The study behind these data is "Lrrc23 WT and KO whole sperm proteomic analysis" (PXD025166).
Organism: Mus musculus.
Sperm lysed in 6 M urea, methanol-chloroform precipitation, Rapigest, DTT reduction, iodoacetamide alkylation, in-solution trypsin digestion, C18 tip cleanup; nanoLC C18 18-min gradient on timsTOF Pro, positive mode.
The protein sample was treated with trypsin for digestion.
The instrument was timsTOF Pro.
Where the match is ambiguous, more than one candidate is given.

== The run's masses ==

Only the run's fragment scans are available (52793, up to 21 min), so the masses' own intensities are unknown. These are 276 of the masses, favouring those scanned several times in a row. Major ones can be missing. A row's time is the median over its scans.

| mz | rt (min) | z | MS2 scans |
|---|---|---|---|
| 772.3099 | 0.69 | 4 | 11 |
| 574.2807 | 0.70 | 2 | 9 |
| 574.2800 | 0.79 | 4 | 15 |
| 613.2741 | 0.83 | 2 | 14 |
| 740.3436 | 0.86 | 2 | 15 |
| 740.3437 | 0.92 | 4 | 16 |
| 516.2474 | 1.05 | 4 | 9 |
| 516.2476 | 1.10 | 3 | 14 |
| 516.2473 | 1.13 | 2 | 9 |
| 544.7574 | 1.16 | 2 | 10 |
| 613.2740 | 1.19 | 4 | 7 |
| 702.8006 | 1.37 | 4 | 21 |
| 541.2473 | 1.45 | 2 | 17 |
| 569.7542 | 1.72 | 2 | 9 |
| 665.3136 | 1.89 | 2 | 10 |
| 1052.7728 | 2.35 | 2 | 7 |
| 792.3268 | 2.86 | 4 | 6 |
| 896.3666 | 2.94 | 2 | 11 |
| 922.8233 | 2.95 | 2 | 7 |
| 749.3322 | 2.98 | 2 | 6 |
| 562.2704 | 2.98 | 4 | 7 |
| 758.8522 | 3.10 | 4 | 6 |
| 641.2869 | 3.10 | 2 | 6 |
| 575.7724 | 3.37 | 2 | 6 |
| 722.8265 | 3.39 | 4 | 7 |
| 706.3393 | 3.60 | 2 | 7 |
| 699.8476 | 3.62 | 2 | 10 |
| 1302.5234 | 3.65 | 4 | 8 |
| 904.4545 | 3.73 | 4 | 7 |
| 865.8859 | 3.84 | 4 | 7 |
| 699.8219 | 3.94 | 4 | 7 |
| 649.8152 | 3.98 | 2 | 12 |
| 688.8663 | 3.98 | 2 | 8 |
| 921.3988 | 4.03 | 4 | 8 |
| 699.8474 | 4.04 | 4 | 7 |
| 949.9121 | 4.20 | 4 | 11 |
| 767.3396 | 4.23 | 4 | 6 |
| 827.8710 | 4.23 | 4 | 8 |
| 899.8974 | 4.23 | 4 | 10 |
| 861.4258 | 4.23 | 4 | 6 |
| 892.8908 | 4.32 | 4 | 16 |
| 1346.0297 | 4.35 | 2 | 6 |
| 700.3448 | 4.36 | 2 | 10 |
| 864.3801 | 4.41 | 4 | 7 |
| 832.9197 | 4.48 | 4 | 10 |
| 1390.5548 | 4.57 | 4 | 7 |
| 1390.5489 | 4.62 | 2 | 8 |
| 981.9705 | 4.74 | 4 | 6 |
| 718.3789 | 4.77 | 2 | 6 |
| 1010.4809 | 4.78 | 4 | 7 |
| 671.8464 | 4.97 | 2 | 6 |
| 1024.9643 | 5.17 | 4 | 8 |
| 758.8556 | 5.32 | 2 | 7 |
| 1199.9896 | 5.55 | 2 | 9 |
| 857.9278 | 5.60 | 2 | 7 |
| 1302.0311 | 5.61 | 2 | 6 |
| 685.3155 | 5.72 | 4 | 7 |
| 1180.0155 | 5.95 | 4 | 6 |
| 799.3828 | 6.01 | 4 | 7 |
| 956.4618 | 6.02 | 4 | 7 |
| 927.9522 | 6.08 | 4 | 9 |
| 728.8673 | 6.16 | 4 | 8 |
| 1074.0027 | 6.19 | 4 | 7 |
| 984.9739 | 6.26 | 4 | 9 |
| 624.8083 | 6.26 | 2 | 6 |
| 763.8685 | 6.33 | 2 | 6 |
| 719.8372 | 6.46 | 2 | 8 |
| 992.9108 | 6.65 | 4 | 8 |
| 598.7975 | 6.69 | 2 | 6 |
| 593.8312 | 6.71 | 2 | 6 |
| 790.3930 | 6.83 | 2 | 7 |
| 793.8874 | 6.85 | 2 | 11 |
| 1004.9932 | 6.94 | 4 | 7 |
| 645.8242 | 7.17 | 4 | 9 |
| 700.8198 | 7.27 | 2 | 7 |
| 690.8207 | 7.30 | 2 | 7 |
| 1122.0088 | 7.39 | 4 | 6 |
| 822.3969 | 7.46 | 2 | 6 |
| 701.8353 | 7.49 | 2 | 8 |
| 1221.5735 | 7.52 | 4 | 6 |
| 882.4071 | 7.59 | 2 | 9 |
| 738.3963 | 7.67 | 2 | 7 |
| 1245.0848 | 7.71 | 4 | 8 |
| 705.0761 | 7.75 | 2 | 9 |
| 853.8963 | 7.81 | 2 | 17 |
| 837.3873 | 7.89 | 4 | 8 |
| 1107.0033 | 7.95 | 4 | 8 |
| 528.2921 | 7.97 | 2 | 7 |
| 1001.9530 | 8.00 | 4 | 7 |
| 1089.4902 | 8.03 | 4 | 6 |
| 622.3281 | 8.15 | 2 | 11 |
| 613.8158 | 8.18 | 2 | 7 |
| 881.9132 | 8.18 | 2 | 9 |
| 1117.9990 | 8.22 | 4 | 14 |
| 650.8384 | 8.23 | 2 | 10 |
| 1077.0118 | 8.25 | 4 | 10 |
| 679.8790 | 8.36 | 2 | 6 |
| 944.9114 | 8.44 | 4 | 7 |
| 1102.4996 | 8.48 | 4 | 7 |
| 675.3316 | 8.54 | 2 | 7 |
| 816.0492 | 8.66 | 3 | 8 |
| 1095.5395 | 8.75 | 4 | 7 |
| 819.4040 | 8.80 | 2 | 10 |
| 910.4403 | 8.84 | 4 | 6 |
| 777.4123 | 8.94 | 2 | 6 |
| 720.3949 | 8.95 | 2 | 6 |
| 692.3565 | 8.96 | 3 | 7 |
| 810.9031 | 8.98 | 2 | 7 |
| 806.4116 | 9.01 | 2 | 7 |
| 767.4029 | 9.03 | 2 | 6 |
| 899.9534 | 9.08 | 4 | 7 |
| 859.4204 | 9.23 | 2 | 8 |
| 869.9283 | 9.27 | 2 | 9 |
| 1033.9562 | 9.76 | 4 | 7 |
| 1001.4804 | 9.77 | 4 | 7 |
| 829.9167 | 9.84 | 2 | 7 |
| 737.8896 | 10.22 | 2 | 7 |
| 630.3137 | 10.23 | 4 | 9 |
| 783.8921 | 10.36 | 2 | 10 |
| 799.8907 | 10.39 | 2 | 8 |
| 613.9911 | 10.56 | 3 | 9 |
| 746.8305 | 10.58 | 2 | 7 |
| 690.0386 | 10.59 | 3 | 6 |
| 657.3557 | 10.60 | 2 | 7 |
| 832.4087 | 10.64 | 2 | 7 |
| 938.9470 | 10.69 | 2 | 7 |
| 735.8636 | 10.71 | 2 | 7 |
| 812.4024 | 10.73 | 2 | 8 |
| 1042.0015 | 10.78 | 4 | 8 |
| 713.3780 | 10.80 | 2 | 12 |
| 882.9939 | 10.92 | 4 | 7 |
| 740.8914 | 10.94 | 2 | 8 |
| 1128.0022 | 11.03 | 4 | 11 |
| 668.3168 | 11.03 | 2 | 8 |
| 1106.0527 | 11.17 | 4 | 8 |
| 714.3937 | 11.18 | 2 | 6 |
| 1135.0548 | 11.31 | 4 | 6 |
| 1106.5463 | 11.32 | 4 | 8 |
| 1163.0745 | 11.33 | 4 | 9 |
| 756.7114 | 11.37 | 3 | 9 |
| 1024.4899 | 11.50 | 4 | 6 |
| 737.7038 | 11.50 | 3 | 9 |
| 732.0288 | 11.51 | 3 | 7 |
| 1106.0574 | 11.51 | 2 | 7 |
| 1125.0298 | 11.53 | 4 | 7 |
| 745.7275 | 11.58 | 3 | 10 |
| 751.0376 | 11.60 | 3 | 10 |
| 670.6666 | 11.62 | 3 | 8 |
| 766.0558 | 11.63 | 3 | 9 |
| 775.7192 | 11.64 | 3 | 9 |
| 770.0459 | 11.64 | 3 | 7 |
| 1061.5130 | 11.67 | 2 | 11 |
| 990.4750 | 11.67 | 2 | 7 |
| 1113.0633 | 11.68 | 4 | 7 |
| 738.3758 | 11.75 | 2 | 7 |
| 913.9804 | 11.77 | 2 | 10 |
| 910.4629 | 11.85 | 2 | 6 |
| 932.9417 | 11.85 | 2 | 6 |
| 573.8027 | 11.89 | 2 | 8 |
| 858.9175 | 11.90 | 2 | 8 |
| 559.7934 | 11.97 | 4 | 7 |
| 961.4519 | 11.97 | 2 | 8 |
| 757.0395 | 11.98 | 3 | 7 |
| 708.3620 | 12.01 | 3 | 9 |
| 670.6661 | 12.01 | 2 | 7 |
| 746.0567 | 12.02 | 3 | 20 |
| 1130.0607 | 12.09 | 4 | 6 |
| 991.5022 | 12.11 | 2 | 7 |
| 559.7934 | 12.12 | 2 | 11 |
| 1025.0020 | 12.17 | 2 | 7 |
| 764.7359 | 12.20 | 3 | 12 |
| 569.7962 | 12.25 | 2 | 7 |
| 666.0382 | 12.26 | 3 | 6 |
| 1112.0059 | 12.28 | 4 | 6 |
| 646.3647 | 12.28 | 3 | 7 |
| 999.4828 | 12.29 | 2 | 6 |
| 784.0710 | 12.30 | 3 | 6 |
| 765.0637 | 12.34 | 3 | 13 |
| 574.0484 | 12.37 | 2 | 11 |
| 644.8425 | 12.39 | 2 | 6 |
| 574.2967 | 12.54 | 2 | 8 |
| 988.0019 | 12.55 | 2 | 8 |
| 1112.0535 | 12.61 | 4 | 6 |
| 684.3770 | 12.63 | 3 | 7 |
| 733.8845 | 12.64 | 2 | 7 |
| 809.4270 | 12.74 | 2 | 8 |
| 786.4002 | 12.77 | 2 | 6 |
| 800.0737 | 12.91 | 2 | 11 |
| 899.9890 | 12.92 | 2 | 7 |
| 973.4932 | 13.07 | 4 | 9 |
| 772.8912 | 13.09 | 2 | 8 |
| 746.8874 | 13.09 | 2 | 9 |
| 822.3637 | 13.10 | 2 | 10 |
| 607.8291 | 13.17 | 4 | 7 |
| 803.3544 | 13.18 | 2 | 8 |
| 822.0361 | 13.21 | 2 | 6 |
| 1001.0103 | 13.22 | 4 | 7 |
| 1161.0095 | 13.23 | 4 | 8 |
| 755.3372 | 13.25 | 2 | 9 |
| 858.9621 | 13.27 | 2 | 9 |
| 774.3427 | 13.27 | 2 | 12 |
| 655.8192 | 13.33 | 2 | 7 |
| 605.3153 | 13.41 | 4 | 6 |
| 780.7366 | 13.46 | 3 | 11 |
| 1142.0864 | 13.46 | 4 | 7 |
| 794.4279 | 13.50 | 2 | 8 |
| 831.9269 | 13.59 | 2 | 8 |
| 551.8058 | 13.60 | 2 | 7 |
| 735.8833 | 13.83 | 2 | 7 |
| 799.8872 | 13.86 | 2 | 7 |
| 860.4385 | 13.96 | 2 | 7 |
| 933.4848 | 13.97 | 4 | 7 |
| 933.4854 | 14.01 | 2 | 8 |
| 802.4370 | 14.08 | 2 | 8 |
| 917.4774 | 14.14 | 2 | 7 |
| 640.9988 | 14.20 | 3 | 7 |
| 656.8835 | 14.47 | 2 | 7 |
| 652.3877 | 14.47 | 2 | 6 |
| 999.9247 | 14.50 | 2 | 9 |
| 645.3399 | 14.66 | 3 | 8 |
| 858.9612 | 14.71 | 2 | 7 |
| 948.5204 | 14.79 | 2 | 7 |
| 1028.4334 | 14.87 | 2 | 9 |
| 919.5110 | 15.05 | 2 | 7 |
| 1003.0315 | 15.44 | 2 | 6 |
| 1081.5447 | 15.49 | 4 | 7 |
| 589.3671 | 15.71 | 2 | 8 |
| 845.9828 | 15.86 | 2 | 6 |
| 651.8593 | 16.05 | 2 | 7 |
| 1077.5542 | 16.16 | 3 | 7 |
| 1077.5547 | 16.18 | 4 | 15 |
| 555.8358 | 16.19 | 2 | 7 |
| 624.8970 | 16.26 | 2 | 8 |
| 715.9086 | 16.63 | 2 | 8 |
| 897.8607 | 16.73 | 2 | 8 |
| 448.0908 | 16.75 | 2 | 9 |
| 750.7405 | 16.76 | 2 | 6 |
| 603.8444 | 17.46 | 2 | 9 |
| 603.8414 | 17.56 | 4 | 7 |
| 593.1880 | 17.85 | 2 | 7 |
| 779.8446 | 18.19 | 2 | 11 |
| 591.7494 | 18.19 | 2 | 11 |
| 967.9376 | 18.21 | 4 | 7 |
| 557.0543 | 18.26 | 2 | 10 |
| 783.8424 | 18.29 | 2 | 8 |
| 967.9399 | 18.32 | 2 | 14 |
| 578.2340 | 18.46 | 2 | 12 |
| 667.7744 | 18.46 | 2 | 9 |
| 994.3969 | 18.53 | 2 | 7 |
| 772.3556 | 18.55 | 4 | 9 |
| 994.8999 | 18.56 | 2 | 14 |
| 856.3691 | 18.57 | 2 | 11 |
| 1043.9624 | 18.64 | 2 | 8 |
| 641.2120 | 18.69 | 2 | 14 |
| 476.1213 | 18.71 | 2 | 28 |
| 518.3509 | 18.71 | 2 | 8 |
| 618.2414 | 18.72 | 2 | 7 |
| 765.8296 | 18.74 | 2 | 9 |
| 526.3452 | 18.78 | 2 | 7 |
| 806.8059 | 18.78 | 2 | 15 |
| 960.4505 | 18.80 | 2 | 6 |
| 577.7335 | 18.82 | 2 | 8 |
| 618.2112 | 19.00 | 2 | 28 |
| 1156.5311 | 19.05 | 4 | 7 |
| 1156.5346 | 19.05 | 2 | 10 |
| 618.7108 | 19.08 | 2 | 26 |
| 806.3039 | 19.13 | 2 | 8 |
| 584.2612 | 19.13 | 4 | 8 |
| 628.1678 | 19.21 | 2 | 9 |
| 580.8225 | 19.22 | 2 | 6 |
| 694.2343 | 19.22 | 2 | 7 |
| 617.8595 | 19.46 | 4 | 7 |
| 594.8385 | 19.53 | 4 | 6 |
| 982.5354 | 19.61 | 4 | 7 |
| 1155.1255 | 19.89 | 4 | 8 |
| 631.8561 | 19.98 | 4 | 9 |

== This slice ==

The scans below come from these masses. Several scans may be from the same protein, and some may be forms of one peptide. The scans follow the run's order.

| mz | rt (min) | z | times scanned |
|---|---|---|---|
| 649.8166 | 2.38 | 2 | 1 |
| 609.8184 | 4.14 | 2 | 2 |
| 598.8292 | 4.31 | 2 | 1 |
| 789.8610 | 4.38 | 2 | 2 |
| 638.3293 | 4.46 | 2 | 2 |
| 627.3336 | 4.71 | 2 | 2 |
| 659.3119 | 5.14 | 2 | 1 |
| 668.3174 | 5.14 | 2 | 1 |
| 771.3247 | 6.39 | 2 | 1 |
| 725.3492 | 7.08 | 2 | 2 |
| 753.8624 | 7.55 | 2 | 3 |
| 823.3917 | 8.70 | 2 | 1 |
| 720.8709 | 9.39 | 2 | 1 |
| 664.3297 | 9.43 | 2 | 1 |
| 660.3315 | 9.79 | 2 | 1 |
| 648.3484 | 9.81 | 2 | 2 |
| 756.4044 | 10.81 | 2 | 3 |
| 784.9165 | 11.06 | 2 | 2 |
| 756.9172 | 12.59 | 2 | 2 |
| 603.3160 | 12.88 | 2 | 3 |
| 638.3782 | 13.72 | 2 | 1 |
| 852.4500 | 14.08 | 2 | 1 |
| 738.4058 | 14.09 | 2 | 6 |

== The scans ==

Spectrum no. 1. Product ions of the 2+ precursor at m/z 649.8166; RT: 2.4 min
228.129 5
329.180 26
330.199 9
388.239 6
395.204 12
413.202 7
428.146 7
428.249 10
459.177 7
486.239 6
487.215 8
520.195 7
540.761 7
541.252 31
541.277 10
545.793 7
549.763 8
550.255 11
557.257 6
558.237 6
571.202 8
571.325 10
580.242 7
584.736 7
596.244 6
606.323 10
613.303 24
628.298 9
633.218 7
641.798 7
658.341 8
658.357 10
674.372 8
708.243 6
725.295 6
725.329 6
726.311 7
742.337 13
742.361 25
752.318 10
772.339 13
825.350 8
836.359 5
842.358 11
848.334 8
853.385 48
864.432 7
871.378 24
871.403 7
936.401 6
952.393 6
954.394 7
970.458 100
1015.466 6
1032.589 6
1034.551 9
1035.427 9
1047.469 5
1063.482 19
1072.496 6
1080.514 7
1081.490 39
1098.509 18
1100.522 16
Interpretation: TVQVEENSQHK (confidence 0.99)
Protein: Calcium-binding tyrosine phosphorylation-regulated protein (Cabyr, Q9D424)
Assignments:
y5 613.303
y6 742.337
y7 871.378
y8 970.458
y9 1098.509
y9++ 549.763
b3 329.180
b4 428.249
b9 1015.466
y3-NH3 395.204
y6-NH3 725.329
y7-H2O 853.385
y9-H2O 1080.514
y9-NH3 1081.490
y9-H2O++ 540.761
y9-NH3++ 541.252

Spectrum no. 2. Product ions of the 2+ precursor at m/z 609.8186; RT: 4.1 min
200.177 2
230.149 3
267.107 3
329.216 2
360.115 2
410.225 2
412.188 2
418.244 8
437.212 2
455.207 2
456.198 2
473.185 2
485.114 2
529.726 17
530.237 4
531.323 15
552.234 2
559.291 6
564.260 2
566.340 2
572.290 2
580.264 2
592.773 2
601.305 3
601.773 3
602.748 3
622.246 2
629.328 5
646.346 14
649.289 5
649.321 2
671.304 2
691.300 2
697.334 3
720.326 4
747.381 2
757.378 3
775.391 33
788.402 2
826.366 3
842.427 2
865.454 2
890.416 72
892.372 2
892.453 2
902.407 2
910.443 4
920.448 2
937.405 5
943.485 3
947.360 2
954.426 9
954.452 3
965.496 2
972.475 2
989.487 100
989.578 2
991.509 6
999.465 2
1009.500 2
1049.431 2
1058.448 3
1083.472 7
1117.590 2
Interpretation: TKVDEDLAATR (confidence 0.99)
Protein: Immunity related GTPase cinema (Irgc, D3Z720)
Assignments:
y4 418.244
y5 531.323
y6 646.346
y7 775.391
y8 890.416
y9 989.487
y10 1117.590
y10++ 559.291
b2 230.149
b3 329.216
y6-NH3 629.328
y7-H2O 757.378
p-NH3++ 601.305
DEDL internal 473.185

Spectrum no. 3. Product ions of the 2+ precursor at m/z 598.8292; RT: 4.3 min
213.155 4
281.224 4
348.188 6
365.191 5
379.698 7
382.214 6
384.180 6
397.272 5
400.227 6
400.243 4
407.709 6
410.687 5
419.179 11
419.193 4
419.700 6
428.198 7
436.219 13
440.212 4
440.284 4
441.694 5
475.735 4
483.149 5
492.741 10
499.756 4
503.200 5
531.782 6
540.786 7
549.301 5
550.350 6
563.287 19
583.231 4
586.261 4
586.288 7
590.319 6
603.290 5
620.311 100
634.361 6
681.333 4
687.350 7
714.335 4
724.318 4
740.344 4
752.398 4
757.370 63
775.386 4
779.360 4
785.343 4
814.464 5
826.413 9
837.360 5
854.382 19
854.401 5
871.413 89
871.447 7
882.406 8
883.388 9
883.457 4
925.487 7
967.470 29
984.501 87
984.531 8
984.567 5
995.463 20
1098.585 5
Interpretation: VIINHGYQPR (confidence 0.99)
Protein: Probable threonine protease PRSS50 (Prss50, Q8BLH5)
Assignments:
y3 400.227
y4 563.287
y5 620.311
y6 757.370
y7 871.413
y7++ 436.219
y8 984.501
y9++ 549.301
b2 213.155
b4 440.284
b6 634.361
b8 925.487
y5-NH3 603.290
y6-NH3 740.344
y7-NH3 854.382
y8-NH3 967.470
y9-NH3++ 540.786
p-NH3++ 590.319
INH internal 365.191

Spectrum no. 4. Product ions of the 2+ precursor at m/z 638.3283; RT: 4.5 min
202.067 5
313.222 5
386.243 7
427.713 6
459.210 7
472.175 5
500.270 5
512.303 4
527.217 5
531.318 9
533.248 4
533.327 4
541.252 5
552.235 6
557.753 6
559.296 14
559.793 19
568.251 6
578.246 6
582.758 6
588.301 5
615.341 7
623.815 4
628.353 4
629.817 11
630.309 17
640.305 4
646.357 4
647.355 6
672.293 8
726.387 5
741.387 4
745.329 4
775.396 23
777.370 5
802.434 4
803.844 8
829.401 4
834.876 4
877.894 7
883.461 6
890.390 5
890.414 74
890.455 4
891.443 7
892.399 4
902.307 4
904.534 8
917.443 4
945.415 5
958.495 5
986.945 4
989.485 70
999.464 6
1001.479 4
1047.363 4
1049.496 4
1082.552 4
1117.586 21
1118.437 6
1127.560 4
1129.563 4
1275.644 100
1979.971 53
Compared with scan 2, the neutral mass is about 57.02 Da heavier. Shared peaks include scan 2's y5, y6, y7, y8, y9, y10 and y10++. Moved by the same mass: scan 2's b3 to 386.243.
Interpretation: (cam)-TKVDEDLAATR (confidence 0.65)
Protein: Immunity related GTPase cinema (Irgc, D3Z720), if the peptide is right
Assignments:
y5 531.318
y6 646.357
y7 775.396
y8 890.414
y9 989.485
y10 1117.586
y10++ 559.296
b3 386.243
b5 630.309
b6 745.329
y6-H2O 628.353
p-NH3++ 629.817
y10++ 13C 559.793

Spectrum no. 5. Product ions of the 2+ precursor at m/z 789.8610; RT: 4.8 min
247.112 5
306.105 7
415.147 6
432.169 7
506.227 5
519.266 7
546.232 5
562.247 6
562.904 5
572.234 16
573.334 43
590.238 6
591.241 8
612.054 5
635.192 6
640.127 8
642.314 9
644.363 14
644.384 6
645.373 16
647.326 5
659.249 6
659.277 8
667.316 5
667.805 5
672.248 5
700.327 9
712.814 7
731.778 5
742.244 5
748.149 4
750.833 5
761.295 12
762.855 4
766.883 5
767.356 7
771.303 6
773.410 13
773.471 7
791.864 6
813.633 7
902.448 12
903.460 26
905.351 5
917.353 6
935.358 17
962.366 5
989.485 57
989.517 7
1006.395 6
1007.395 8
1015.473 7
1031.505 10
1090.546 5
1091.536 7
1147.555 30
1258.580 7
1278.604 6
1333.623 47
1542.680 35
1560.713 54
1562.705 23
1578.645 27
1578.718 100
Interpretation: (cam)-STGEGTSEEAPLSTR (confidence 0.50)
Protein: Immunity related GTPase cinema (Irgc, D3Z720), if the peptide is right
Assignments:
y5 573.334
y6 644.363
y7 773.410
y8 902.448
y9 989.485
y10 1090.546
y11 1147.555
y13 1333.623
y13++ 667.316
b4 432.169
b6 590.238
b9 935.358
b10 1006.395
y12-H2O 1258.580
b6-H2O 572.234
b9-H2O 917.353
a6 562.247
p 1578.718

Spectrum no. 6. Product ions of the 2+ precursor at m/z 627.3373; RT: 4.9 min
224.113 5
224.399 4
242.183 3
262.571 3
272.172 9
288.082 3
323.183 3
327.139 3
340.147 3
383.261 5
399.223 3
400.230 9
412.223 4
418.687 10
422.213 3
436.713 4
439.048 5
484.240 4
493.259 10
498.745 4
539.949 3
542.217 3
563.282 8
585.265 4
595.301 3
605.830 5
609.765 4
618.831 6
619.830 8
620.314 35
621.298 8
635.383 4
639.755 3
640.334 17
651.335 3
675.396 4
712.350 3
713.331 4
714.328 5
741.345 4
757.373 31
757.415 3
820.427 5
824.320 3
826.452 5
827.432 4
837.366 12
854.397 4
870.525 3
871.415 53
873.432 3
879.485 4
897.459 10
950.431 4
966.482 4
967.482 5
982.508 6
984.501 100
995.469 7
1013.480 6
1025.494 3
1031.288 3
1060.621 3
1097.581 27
Relative to scan 3, this peptide measures about 57.02 Da heavier. Recurring here: scan 3's y3, y5, y6, y7 and y8. Moved by the same mass: scan 3's b8 to 982.508.
Interpretation: (cam)-VIINHGYQPR (confidence 0.85)
Protein: Probable threonine protease PRSS50 (Prss50, Q8BLH5)
Assignments:
y2 272.172
y3 400.230
y5 620.314
y6 757.373
y7 871.415
y8 984.501
y9 1097.581
b3 383.261
b8 982.508
y7-NH3 854.397
y8-NH3++ 484.240
a2 242.183
p-NH3++ 618.831
INHG internal 422.213

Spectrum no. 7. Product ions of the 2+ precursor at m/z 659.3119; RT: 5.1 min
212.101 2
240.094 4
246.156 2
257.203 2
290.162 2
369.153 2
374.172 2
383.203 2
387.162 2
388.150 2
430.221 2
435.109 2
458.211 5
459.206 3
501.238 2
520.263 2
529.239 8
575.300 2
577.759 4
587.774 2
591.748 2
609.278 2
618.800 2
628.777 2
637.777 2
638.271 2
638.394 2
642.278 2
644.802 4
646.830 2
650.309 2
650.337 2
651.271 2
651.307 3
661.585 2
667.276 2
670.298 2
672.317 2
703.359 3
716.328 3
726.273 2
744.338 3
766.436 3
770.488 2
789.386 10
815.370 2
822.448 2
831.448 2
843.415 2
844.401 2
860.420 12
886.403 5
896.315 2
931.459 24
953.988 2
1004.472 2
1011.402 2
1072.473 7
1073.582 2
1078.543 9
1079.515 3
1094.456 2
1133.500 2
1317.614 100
Interpretation: QE(-h2o)FAASQAAADAR (confidence 0.90)
Protein: Mitochondrial import inner membrane translocase subunit TIM16 (Pam16, Q9CQV1)
Assignments:
y2 246.156
y8 789.386
y9 860.420
y10 931.459
y11 1078.543
b2 240.094
b3 387.162
b4 458.211
b5 529.239
b7 744.338
b8 815.370
b9 886.403
b11 1072.473
b3-H2O 369.153
a2 212.101
p-H2O++ 650.309
p 1317.614

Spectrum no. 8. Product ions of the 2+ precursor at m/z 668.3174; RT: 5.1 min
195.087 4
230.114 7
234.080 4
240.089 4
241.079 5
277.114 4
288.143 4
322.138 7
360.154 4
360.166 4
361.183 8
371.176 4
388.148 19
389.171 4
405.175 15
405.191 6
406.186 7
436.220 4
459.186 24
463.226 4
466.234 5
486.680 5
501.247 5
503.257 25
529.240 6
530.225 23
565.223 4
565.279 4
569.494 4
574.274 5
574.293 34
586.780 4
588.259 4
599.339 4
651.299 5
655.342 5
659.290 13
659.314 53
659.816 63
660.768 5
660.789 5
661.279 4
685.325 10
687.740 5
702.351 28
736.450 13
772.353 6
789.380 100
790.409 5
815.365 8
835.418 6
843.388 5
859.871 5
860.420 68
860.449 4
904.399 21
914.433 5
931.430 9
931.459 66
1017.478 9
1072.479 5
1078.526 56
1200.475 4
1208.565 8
Against scan 7, the neutral mass is about 18.01 Da heavier. Shared peaks include that scan's y8, y9, y10 and y11. Shifted by that mass: scan 7's b3 to 405.175.
Interpretation: QEFAASQAAADAR (confidence 0.99)
Protein: Mitochondrial import inner membrane translocase subunit TIM16 (Pam16, Q9CQV1)
Assignments:
y3 361.183
y5 503.257
y6 574.293
y7 702.351
y8 789.380
y9 860.420
y10 931.459
y10++ 466.234
y11 1078.526
b3 405.175
y7-NH3 685.325
y8-NH3 772.353
y9-NH3 843.388
y10-NH3 914.433
b2-NH3 241.079
b3-NH3 388.148
b4-NH3 459.186
b5-H2O 529.240
b5-NH3 530.225
b8-H2O 815.365
b11-H2O 1072.479
a2 230.114
p-H2O++ 659.314
p-H2O++ 13C 659.816

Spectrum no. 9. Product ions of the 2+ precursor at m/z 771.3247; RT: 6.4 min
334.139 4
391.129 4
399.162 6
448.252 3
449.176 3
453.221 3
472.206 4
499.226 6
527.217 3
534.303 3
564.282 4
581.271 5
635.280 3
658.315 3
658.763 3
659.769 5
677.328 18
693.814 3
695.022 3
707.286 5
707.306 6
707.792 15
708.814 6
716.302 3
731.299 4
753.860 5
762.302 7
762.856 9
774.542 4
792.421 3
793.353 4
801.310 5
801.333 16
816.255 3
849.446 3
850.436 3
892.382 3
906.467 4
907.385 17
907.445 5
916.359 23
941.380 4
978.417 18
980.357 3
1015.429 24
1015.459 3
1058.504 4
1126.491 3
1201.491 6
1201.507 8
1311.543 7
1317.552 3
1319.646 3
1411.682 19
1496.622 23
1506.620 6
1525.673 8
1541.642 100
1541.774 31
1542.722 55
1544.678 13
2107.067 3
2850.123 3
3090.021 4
Interpretation: (cam)-APDWVDAEEC(cam)HR (confidence 0.35)
Protein: Hepatocyte growth factor-regulated tyrosine kinase substrate (Hgs, Q99LI8), if the peptide is right
Assignments:
y3 472.206
y6 801.333
y7 916.359
y8 1015.429
y9 1201.507
y10++ 658.763
y11++ 707.306
b4 527.217
p 1541.642

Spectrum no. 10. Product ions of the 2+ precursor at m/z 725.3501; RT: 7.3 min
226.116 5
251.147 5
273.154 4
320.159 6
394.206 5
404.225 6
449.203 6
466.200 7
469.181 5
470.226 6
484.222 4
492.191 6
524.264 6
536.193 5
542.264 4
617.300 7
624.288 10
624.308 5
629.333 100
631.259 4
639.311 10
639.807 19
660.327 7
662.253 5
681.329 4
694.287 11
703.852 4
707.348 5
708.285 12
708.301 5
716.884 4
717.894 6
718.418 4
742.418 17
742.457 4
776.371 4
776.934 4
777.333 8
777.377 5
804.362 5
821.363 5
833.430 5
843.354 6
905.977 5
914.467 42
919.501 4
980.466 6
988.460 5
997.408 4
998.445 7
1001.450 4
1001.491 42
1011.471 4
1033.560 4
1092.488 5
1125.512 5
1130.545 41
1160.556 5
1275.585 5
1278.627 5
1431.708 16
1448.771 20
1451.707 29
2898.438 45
Interpretation: TAFESGDIPQAASR (confidence 0.99)
Protein: Immunity related GTPase cinema (Irgc, D3Z720)
Assignments:
y4 404.225
y6 629.333
y7 742.418
y9 914.467
y10 1001.491
y11 1130.545
y12++ 639.311
b3 320.159
b4 449.203
b7 708.285
b8 821.363
b13 1275.585

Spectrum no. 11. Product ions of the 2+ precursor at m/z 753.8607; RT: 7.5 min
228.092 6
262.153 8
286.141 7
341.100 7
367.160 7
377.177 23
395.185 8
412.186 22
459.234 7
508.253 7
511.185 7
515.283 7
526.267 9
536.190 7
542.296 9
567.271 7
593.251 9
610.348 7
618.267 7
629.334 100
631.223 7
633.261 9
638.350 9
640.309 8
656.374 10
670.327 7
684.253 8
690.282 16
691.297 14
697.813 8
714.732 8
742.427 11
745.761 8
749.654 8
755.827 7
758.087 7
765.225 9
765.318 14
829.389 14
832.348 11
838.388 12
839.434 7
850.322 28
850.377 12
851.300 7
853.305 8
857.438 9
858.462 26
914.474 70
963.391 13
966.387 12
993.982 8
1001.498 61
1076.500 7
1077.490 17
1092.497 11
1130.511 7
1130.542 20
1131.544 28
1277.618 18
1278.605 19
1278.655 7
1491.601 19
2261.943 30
Against scan 10, the neutral mass is about 57.02 Da heavier. Shared peaks include that scan's y6, y7, y9, y10 and y11. Shifted by that mass: that scan's b3 to 377.177, b7 to 765.318.
Interpretation: (cam)-TAFESGDIPQAASR (confidence 0.70)
Protein: Immunity related GTPase cinema (Irgc, D3Z720), if the peptide is right
Assignments:
y2 262.153
y6 629.334
y7 742.427
y8 857.438
y9 914.474
y10 1001.498
y11 1130.542
y12 1277.618
b3 377.177
b5 593.251
b7 765.318
y8-H2O 839.434
GDI internal 286.141

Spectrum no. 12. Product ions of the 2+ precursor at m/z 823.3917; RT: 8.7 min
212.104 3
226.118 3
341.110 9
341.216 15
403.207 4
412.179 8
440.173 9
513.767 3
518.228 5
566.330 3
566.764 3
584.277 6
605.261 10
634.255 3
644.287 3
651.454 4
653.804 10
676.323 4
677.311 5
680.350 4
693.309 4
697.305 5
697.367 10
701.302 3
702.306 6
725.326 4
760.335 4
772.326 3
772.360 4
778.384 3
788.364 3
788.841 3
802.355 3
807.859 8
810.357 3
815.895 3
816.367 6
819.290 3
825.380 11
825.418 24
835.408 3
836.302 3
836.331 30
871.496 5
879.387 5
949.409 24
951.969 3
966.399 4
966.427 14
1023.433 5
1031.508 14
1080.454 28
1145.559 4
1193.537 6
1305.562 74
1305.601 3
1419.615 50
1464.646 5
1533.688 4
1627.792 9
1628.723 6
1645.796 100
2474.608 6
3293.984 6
Interpretation: IINPQMIC(cam)ASDNNR (confidence 0.99)
Protein: Probable threonine protease PRSS50 (Prss50, Q8BLH5)
Assignments:
y3 403.207
y4 518.228
y5 605.261
y7 836.331
y8 949.409
y9 1080.454
y11 1305.562
y12 1419.615
b3 341.216
b5 566.330
b6 697.367
y7-NH3 819.290
y11-H2O++ 644.287
y12-H2O++ 701.302
b6-NH3 680.350
NP internal 212.104
PQ internal 226.118

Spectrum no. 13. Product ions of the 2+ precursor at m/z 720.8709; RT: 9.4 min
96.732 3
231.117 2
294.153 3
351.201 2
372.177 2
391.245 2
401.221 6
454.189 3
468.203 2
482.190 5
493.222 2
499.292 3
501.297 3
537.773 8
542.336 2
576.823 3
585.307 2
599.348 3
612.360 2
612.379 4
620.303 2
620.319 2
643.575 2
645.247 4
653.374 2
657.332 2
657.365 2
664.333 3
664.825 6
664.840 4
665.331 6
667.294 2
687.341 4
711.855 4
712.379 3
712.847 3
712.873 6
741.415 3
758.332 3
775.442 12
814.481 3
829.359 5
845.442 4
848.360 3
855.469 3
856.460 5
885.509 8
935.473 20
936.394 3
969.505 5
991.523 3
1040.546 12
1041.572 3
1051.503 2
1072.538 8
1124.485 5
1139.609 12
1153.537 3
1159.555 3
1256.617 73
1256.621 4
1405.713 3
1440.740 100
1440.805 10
Interpretation: LAPSHC(cam)YLPNLR (confidence 0.99)
Protein: Probable inactive serine protease 37 (Prss37, Q9DAA4)
Assignments:
y4 499.292
y5 612.379
y6 775.442
y7 935.473
y8 1072.538
y9 1159.555
y10 1256.621
y11++ 664.333
b7 829.359
b10 1153.537
y10-NH3++ 620.303
b4-H2O 351.201
p-H2O++ 711.855
p 1440.740
y11++ 13C 664.840

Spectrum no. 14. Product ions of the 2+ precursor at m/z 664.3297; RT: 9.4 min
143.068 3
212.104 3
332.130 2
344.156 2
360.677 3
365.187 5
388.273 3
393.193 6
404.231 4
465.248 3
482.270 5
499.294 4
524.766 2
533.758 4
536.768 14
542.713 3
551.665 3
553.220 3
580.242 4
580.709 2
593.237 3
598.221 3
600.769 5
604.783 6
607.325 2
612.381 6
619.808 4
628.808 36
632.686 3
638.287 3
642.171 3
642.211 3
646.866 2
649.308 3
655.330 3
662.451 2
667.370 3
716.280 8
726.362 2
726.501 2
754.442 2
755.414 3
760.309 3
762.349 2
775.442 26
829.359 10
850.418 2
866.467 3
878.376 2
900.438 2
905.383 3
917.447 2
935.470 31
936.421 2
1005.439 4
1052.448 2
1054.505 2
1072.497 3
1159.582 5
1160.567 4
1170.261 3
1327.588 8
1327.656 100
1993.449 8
Relative to scan 13, the neutral mass is about 113.08 Da lighter. Recurring here: scan 13's y4, y5, y6 and y7. Moved by the same mass: scan 13's b7 to 716.280 (b6 here).
Interpretation: APSHC(cam)YLPNLR (confidence 0.99)
Protein: Probable inactive serine protease 37 (Prss37, Q9DAA4)
Assignments:
y4 499.294
y5 612.381
y6 775.442
y7 935.470
y8++ 536.768
y9 1159.582
y10++ 628.808
b4 393.193
b5 553.220
b6 716.280
b7 829.359
y4-NH3 482.270
y10-H2O++ 619.808
p-H2O++ 655.330
p 1327.656

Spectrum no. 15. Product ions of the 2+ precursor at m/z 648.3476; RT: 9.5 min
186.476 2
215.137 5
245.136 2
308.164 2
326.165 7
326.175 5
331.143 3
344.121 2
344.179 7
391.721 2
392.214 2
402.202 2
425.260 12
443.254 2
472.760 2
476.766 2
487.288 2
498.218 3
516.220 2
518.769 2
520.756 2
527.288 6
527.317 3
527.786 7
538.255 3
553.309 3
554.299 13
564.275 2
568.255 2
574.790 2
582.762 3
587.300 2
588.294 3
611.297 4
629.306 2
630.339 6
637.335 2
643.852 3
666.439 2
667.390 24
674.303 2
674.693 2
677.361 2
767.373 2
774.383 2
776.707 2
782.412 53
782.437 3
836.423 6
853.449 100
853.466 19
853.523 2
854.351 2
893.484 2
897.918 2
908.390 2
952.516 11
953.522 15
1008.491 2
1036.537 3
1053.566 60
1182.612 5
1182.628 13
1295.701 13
Interpretation: LETVADIEHLR (confidence 0.99)
Protein: Dynein axonemal assembly factor 1 (Dnaaf1, Q9D2H9)
Assignments:
y3 425.260
y4 554.299
y5 667.390
y6 782.412
y7 853.449
y8 952.516
y8++ 476.766
y9 1053.566
y9++ 527.288
y10 1182.612
b3 344.179
b4 443.254
b6 629.306
b9 1008.491
y7-NH3 836.423
y9-NH3 1036.537
y9-NH3++ 518.769
b3-H2O 326.175
b6-H2O 611.297
a2 215.137
y9++ 13C 527.786

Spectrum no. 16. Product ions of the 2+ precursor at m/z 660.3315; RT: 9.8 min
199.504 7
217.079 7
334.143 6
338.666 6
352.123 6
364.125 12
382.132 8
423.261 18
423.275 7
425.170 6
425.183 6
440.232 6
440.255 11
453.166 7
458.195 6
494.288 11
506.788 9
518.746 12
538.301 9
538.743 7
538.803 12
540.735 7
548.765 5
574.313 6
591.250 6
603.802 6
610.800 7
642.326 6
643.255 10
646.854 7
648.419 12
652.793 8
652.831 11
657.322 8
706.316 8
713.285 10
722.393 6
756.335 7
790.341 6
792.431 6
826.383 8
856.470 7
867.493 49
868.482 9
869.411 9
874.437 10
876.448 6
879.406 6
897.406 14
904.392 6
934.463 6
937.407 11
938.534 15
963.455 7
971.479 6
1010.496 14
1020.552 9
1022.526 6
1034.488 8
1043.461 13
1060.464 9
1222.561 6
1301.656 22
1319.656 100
Interpretation: EDHAPYLAYLK (confidence 0.99)
Protein: Probable inactive serine protease 37 (Prss37, Q9DAA4)
Assignments:
y3 423.261
y4 494.288
y7 867.493
y8 938.534
y9++ 538.301
b3 382.132
b4 453.166
b6 713.285
b7 826.383
b8 897.406
b9 1060.464
b3-H2O 364.125
b8-H2O 879.406
a2 217.079
a8 869.411
p 1319.656
y9++ 13C 538.803

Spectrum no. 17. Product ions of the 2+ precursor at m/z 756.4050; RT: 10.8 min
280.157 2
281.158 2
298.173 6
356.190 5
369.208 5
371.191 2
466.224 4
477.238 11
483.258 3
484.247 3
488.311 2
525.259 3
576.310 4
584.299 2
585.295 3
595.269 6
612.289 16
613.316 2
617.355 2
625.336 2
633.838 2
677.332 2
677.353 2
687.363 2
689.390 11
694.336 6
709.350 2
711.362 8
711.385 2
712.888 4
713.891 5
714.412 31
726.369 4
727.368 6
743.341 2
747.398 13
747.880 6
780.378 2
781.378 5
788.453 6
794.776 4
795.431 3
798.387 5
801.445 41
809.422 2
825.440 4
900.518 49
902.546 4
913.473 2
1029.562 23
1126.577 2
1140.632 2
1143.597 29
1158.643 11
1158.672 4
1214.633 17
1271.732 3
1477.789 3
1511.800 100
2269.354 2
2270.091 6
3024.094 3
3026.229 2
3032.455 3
Interpretation: SPLANEVSPETVLR (confidence 0.99)
Protein: Immunity related GTPase cinema (Irgc, D3Z720)
Assignments:
y4 488.311
y5 617.355
y6 714.412
y7 801.445
y8 900.518
y9 1029.562
y10 1143.597
y11 1214.633
y13++ 712.888
b3 298.173
b4 369.208
b5 483.258
b6 612.289
b7 711.362
b8 798.387
y10-NH3 1126.577
b5-NH3 466.224
b6-NH3 595.269
b7-NH3 694.336
b8-H2O 780.378
b8-NH3 781.378
a6 584.299
p-H2O++ 747.398
p-NH3++ 747.880
p 1511.800

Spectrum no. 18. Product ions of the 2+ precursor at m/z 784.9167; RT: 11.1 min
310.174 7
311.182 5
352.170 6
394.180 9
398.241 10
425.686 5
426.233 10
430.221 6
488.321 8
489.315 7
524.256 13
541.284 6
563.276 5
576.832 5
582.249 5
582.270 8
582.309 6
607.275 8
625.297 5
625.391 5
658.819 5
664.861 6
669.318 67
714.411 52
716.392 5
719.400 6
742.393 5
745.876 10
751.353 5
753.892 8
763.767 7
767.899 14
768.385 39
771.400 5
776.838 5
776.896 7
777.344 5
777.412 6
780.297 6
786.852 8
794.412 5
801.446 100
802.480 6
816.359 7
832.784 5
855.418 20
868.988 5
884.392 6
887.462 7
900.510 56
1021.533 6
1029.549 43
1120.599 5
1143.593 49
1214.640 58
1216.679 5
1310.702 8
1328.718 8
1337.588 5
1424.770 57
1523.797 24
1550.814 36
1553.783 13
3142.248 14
Compared with scan 17, this peptide measures about 57.02 Da heavier. The peaks in common include that scan's y4, y6, y7, y8, y9, y10 and y11. Shifted by that mass: scan 17's b4 to 426.233, b6 to 669.318, b7 to 768.385, b8 to 855.418.
Interpretation: (cam)-SPLANEVSPETVLR (confidence 0.80)
Protein: Immunity related GTPase cinema (Irgc, D3Z720), if the peptide is right
Assignments:
y4 488.321
y6 714.411
y7 801.446
y8 900.510
y9 1029.549
y10 1143.593
y11 1214.640
y13 1424.770
b4 426.233
b6 669.318
b7 768.385
b8 855.418
y12-NH3 1310.702
b7-NH3 751.353
a4 398.241

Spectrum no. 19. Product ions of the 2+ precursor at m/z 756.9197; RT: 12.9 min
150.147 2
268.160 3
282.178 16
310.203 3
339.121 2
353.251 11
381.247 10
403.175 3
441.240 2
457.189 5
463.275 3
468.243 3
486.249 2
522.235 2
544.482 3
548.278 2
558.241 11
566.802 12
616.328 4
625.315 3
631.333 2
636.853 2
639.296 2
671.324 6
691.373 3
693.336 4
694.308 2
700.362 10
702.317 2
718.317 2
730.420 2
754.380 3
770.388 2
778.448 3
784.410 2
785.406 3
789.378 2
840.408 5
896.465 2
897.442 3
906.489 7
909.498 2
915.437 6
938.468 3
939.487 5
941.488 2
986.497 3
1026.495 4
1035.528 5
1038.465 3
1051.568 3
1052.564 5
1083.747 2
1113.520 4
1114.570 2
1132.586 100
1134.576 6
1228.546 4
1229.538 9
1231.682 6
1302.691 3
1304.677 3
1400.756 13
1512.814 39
Interpretation: LPAVPEETTILMAK (confidence 0.99)
Protein: Immunity related GTPase cinema (Irgc, D3Z720)
Assignments:
y8 906.489
y9 1035.528
y10 1132.586
y10++ 566.802
y11++ 616.328
y12 1302.691
y13++ 700.362
b3 282.178
b4 381.247
b9 938.468
b10 1051.568
y10-H2O 1114.570
y13-H2O++ 691.373
a4 353.251
p 1512.814
PEET internal 457.189
PEETTI internal 671.324

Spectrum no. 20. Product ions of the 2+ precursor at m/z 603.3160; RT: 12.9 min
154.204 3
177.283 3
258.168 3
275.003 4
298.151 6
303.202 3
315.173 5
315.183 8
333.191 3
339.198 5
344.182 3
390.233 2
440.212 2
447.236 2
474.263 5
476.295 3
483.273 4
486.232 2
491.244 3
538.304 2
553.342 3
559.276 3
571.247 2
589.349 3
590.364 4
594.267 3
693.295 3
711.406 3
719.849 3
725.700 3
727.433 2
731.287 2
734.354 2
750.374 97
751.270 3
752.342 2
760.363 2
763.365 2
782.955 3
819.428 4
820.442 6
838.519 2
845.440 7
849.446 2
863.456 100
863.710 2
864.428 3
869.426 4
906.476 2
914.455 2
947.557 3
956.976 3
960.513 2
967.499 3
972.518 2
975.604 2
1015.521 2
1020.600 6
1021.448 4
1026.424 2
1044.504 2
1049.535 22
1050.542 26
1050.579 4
Interpretation: unidentified

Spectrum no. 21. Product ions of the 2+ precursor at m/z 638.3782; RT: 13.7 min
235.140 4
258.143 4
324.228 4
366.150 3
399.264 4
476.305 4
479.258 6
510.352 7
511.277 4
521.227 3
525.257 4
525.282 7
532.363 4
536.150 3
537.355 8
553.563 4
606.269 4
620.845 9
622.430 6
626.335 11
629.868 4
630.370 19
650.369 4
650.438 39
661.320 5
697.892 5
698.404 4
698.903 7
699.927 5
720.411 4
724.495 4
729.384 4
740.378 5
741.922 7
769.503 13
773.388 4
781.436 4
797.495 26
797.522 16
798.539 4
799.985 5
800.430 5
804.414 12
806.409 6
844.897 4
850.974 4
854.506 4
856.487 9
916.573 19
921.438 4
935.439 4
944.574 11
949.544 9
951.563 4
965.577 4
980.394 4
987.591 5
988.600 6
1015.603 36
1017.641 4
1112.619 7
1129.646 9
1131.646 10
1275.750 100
Interpretation: (cam)-RIPILFFANK (confidence 0.50)
Protein: ADP-ribosylation factor-like protein 6 (Arl6, O88848), if the peptide is right
Assignments:
y4 479.258
y5 626.335
y8 949.544
b4 537.355
b5 650.438
b6 797.495
b7 944.574
b8 1015.603
b9 1129.646
b9-NH3 1112.619
a6 769.503
a7 916.573
p-NH3++ 629.868
p 1275.750
IPI internal 324.228

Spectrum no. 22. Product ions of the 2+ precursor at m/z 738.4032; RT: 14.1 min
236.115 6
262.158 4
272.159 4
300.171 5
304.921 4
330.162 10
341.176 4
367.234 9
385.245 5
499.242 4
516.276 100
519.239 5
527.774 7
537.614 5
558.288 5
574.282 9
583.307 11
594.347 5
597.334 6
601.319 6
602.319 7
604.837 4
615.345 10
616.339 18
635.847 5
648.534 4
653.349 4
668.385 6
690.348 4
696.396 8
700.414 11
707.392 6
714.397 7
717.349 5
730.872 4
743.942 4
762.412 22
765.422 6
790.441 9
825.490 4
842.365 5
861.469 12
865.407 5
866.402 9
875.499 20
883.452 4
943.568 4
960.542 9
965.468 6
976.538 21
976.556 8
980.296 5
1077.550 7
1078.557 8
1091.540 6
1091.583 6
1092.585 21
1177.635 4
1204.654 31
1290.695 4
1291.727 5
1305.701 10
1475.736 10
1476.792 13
Interpretation: (cam)-LTLDTIFVPNTGK (confidence 0.85)
Protein: Non-selective voltage-gated ion channel VDAC3 (Vdac3, Q60931)
Assignments:
y5 516.276
y6 615.345
y7 762.412
y8 875.499
y9 976.538
y10 1091.583
y11 1204.654
y12 1305.701
y12++ 653.349
b2 272.159
b3 385.245
b5 601.319
b6 714.397
b7 861.469
b8 960.542
y5-NH3 499.242
y6-H2O 597.334
b3-H2O 367.234
b5-H2O 583.307
b6-H2O 696.396

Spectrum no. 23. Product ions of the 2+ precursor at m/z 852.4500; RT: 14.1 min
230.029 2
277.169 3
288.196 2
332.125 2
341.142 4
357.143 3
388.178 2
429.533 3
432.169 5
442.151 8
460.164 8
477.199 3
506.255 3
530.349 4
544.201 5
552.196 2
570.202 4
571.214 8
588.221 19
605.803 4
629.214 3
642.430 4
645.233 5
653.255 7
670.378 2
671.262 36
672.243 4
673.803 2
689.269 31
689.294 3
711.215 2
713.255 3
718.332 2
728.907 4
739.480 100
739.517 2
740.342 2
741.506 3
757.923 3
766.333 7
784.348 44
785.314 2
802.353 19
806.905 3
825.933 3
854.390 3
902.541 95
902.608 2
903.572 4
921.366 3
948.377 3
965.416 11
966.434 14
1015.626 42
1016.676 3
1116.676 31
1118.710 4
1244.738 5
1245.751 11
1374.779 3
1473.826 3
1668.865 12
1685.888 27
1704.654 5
Interpretation: (cam)-DGTEQTIYPIQIIR (confidence 0.35)
Protein: Probable inactive serine protease 37 (Prss37, Q9DAA4), if the peptide is right
Assignments:
y5 642.430
y6 739.480
y7 902.541
y8 1015.626
y9 1116.676
y10 1244.738
b4 460.164
b5 588.221
b6 689.269
b7 802.353
b8 965.416
y12-H2O++ 728.907
b4-H2O 442.151
b6-H2O 671.262
b6-NH3 672.243
b7-H2O 784.348
a4 432.169
QTIY internal 506.255

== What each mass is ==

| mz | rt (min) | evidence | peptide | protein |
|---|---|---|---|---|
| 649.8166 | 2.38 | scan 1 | TVQVEENSQHK | Cabyr |
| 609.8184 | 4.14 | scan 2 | TKVDEDLAATR | Irgc |
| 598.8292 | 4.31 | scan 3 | VIINHGYQPR | Prss50 |
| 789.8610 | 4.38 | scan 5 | (cam)-STGEGTSEEAPLSTR (uncertain) | Irgc, if the peptide is right |
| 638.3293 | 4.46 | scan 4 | (cam)-TKVDEDLAATR (uncertain) | Irgc, if the peptide is right |
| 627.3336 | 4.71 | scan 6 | (cam)-VIINHGYQPR | Prss50 |
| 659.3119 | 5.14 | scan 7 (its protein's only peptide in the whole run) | QE(-h2o)FAASQAAADAR | Pam16 (rests on one peptide) |
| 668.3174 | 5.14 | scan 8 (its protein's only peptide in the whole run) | QEFAASQAAADAR | Pam16 (rests on one peptide) |
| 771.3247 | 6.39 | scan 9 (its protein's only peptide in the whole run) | (cam)-APDWVDAEEC(cam)HR (only a guess) | Hgs, if the peptide is right (rests on one peptide) |
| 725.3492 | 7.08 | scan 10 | TAFESGDIPQAASR | Irgc |
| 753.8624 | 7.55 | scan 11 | (cam)-TAFESGDIPQAASR (uncertain) | Irgc, if the peptide is right |
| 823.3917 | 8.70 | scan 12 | IINPQMIC(cam)ASDNNR | Prss50 |
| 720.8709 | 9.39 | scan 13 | LAPSHC(cam)YLPNLR | Prss37 |
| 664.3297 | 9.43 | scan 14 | APSHC(cam)YLPNLR | Prss37 |
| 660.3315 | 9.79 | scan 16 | EDHAPYLAYLK | Prss37 |
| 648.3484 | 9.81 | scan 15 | LETVADIEHLR | Dnaaf1 |
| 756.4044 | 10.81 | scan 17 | SPLANEVSPETVLR | Irgc |
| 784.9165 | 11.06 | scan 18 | (cam)-SPLANEVSPETVLR (uncertain) | Irgc, if the peptide is right |
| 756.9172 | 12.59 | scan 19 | LPAVPEETTILMAK | Irgc |
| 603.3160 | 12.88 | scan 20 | unassigned | - |
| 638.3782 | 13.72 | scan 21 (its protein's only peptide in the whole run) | (cam)-RIPILFFANK (uncertain) | Arl6, if the peptide is right (rests on one peptide) |
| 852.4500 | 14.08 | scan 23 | (cam)-DGTEQTIYPIQIIR (only a guess) | Prss37, if the peptide is right |
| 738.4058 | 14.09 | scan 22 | (cam)-LTLDTIFVPNTGK | Vdac3 |

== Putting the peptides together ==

- Scans 2, 10, 17 and 19: 4 peptides of Immunity related GTPase cinema (Irgc, D3Z720). These scans cover residues 6-19, 27-40, 166-176 and 330-343 of its 463 residues. Scans 4, 5, 11 and 18 may belong here too.
- Scans 3, 6 and 12: 2 peptides of Probable threonine protease PRSS50 (Prss50, Q8BLH5). These scans cover residues 240-249 and 343-356 of its 439 residues.
- Scans 13, 14 and 16: 3 peptides of Probable inactive serine protease 37 (Prss37, Q9DAA4). These scans cover residues 24-34 and 51-62 of its 237 residues. Scan 23 may belong here too.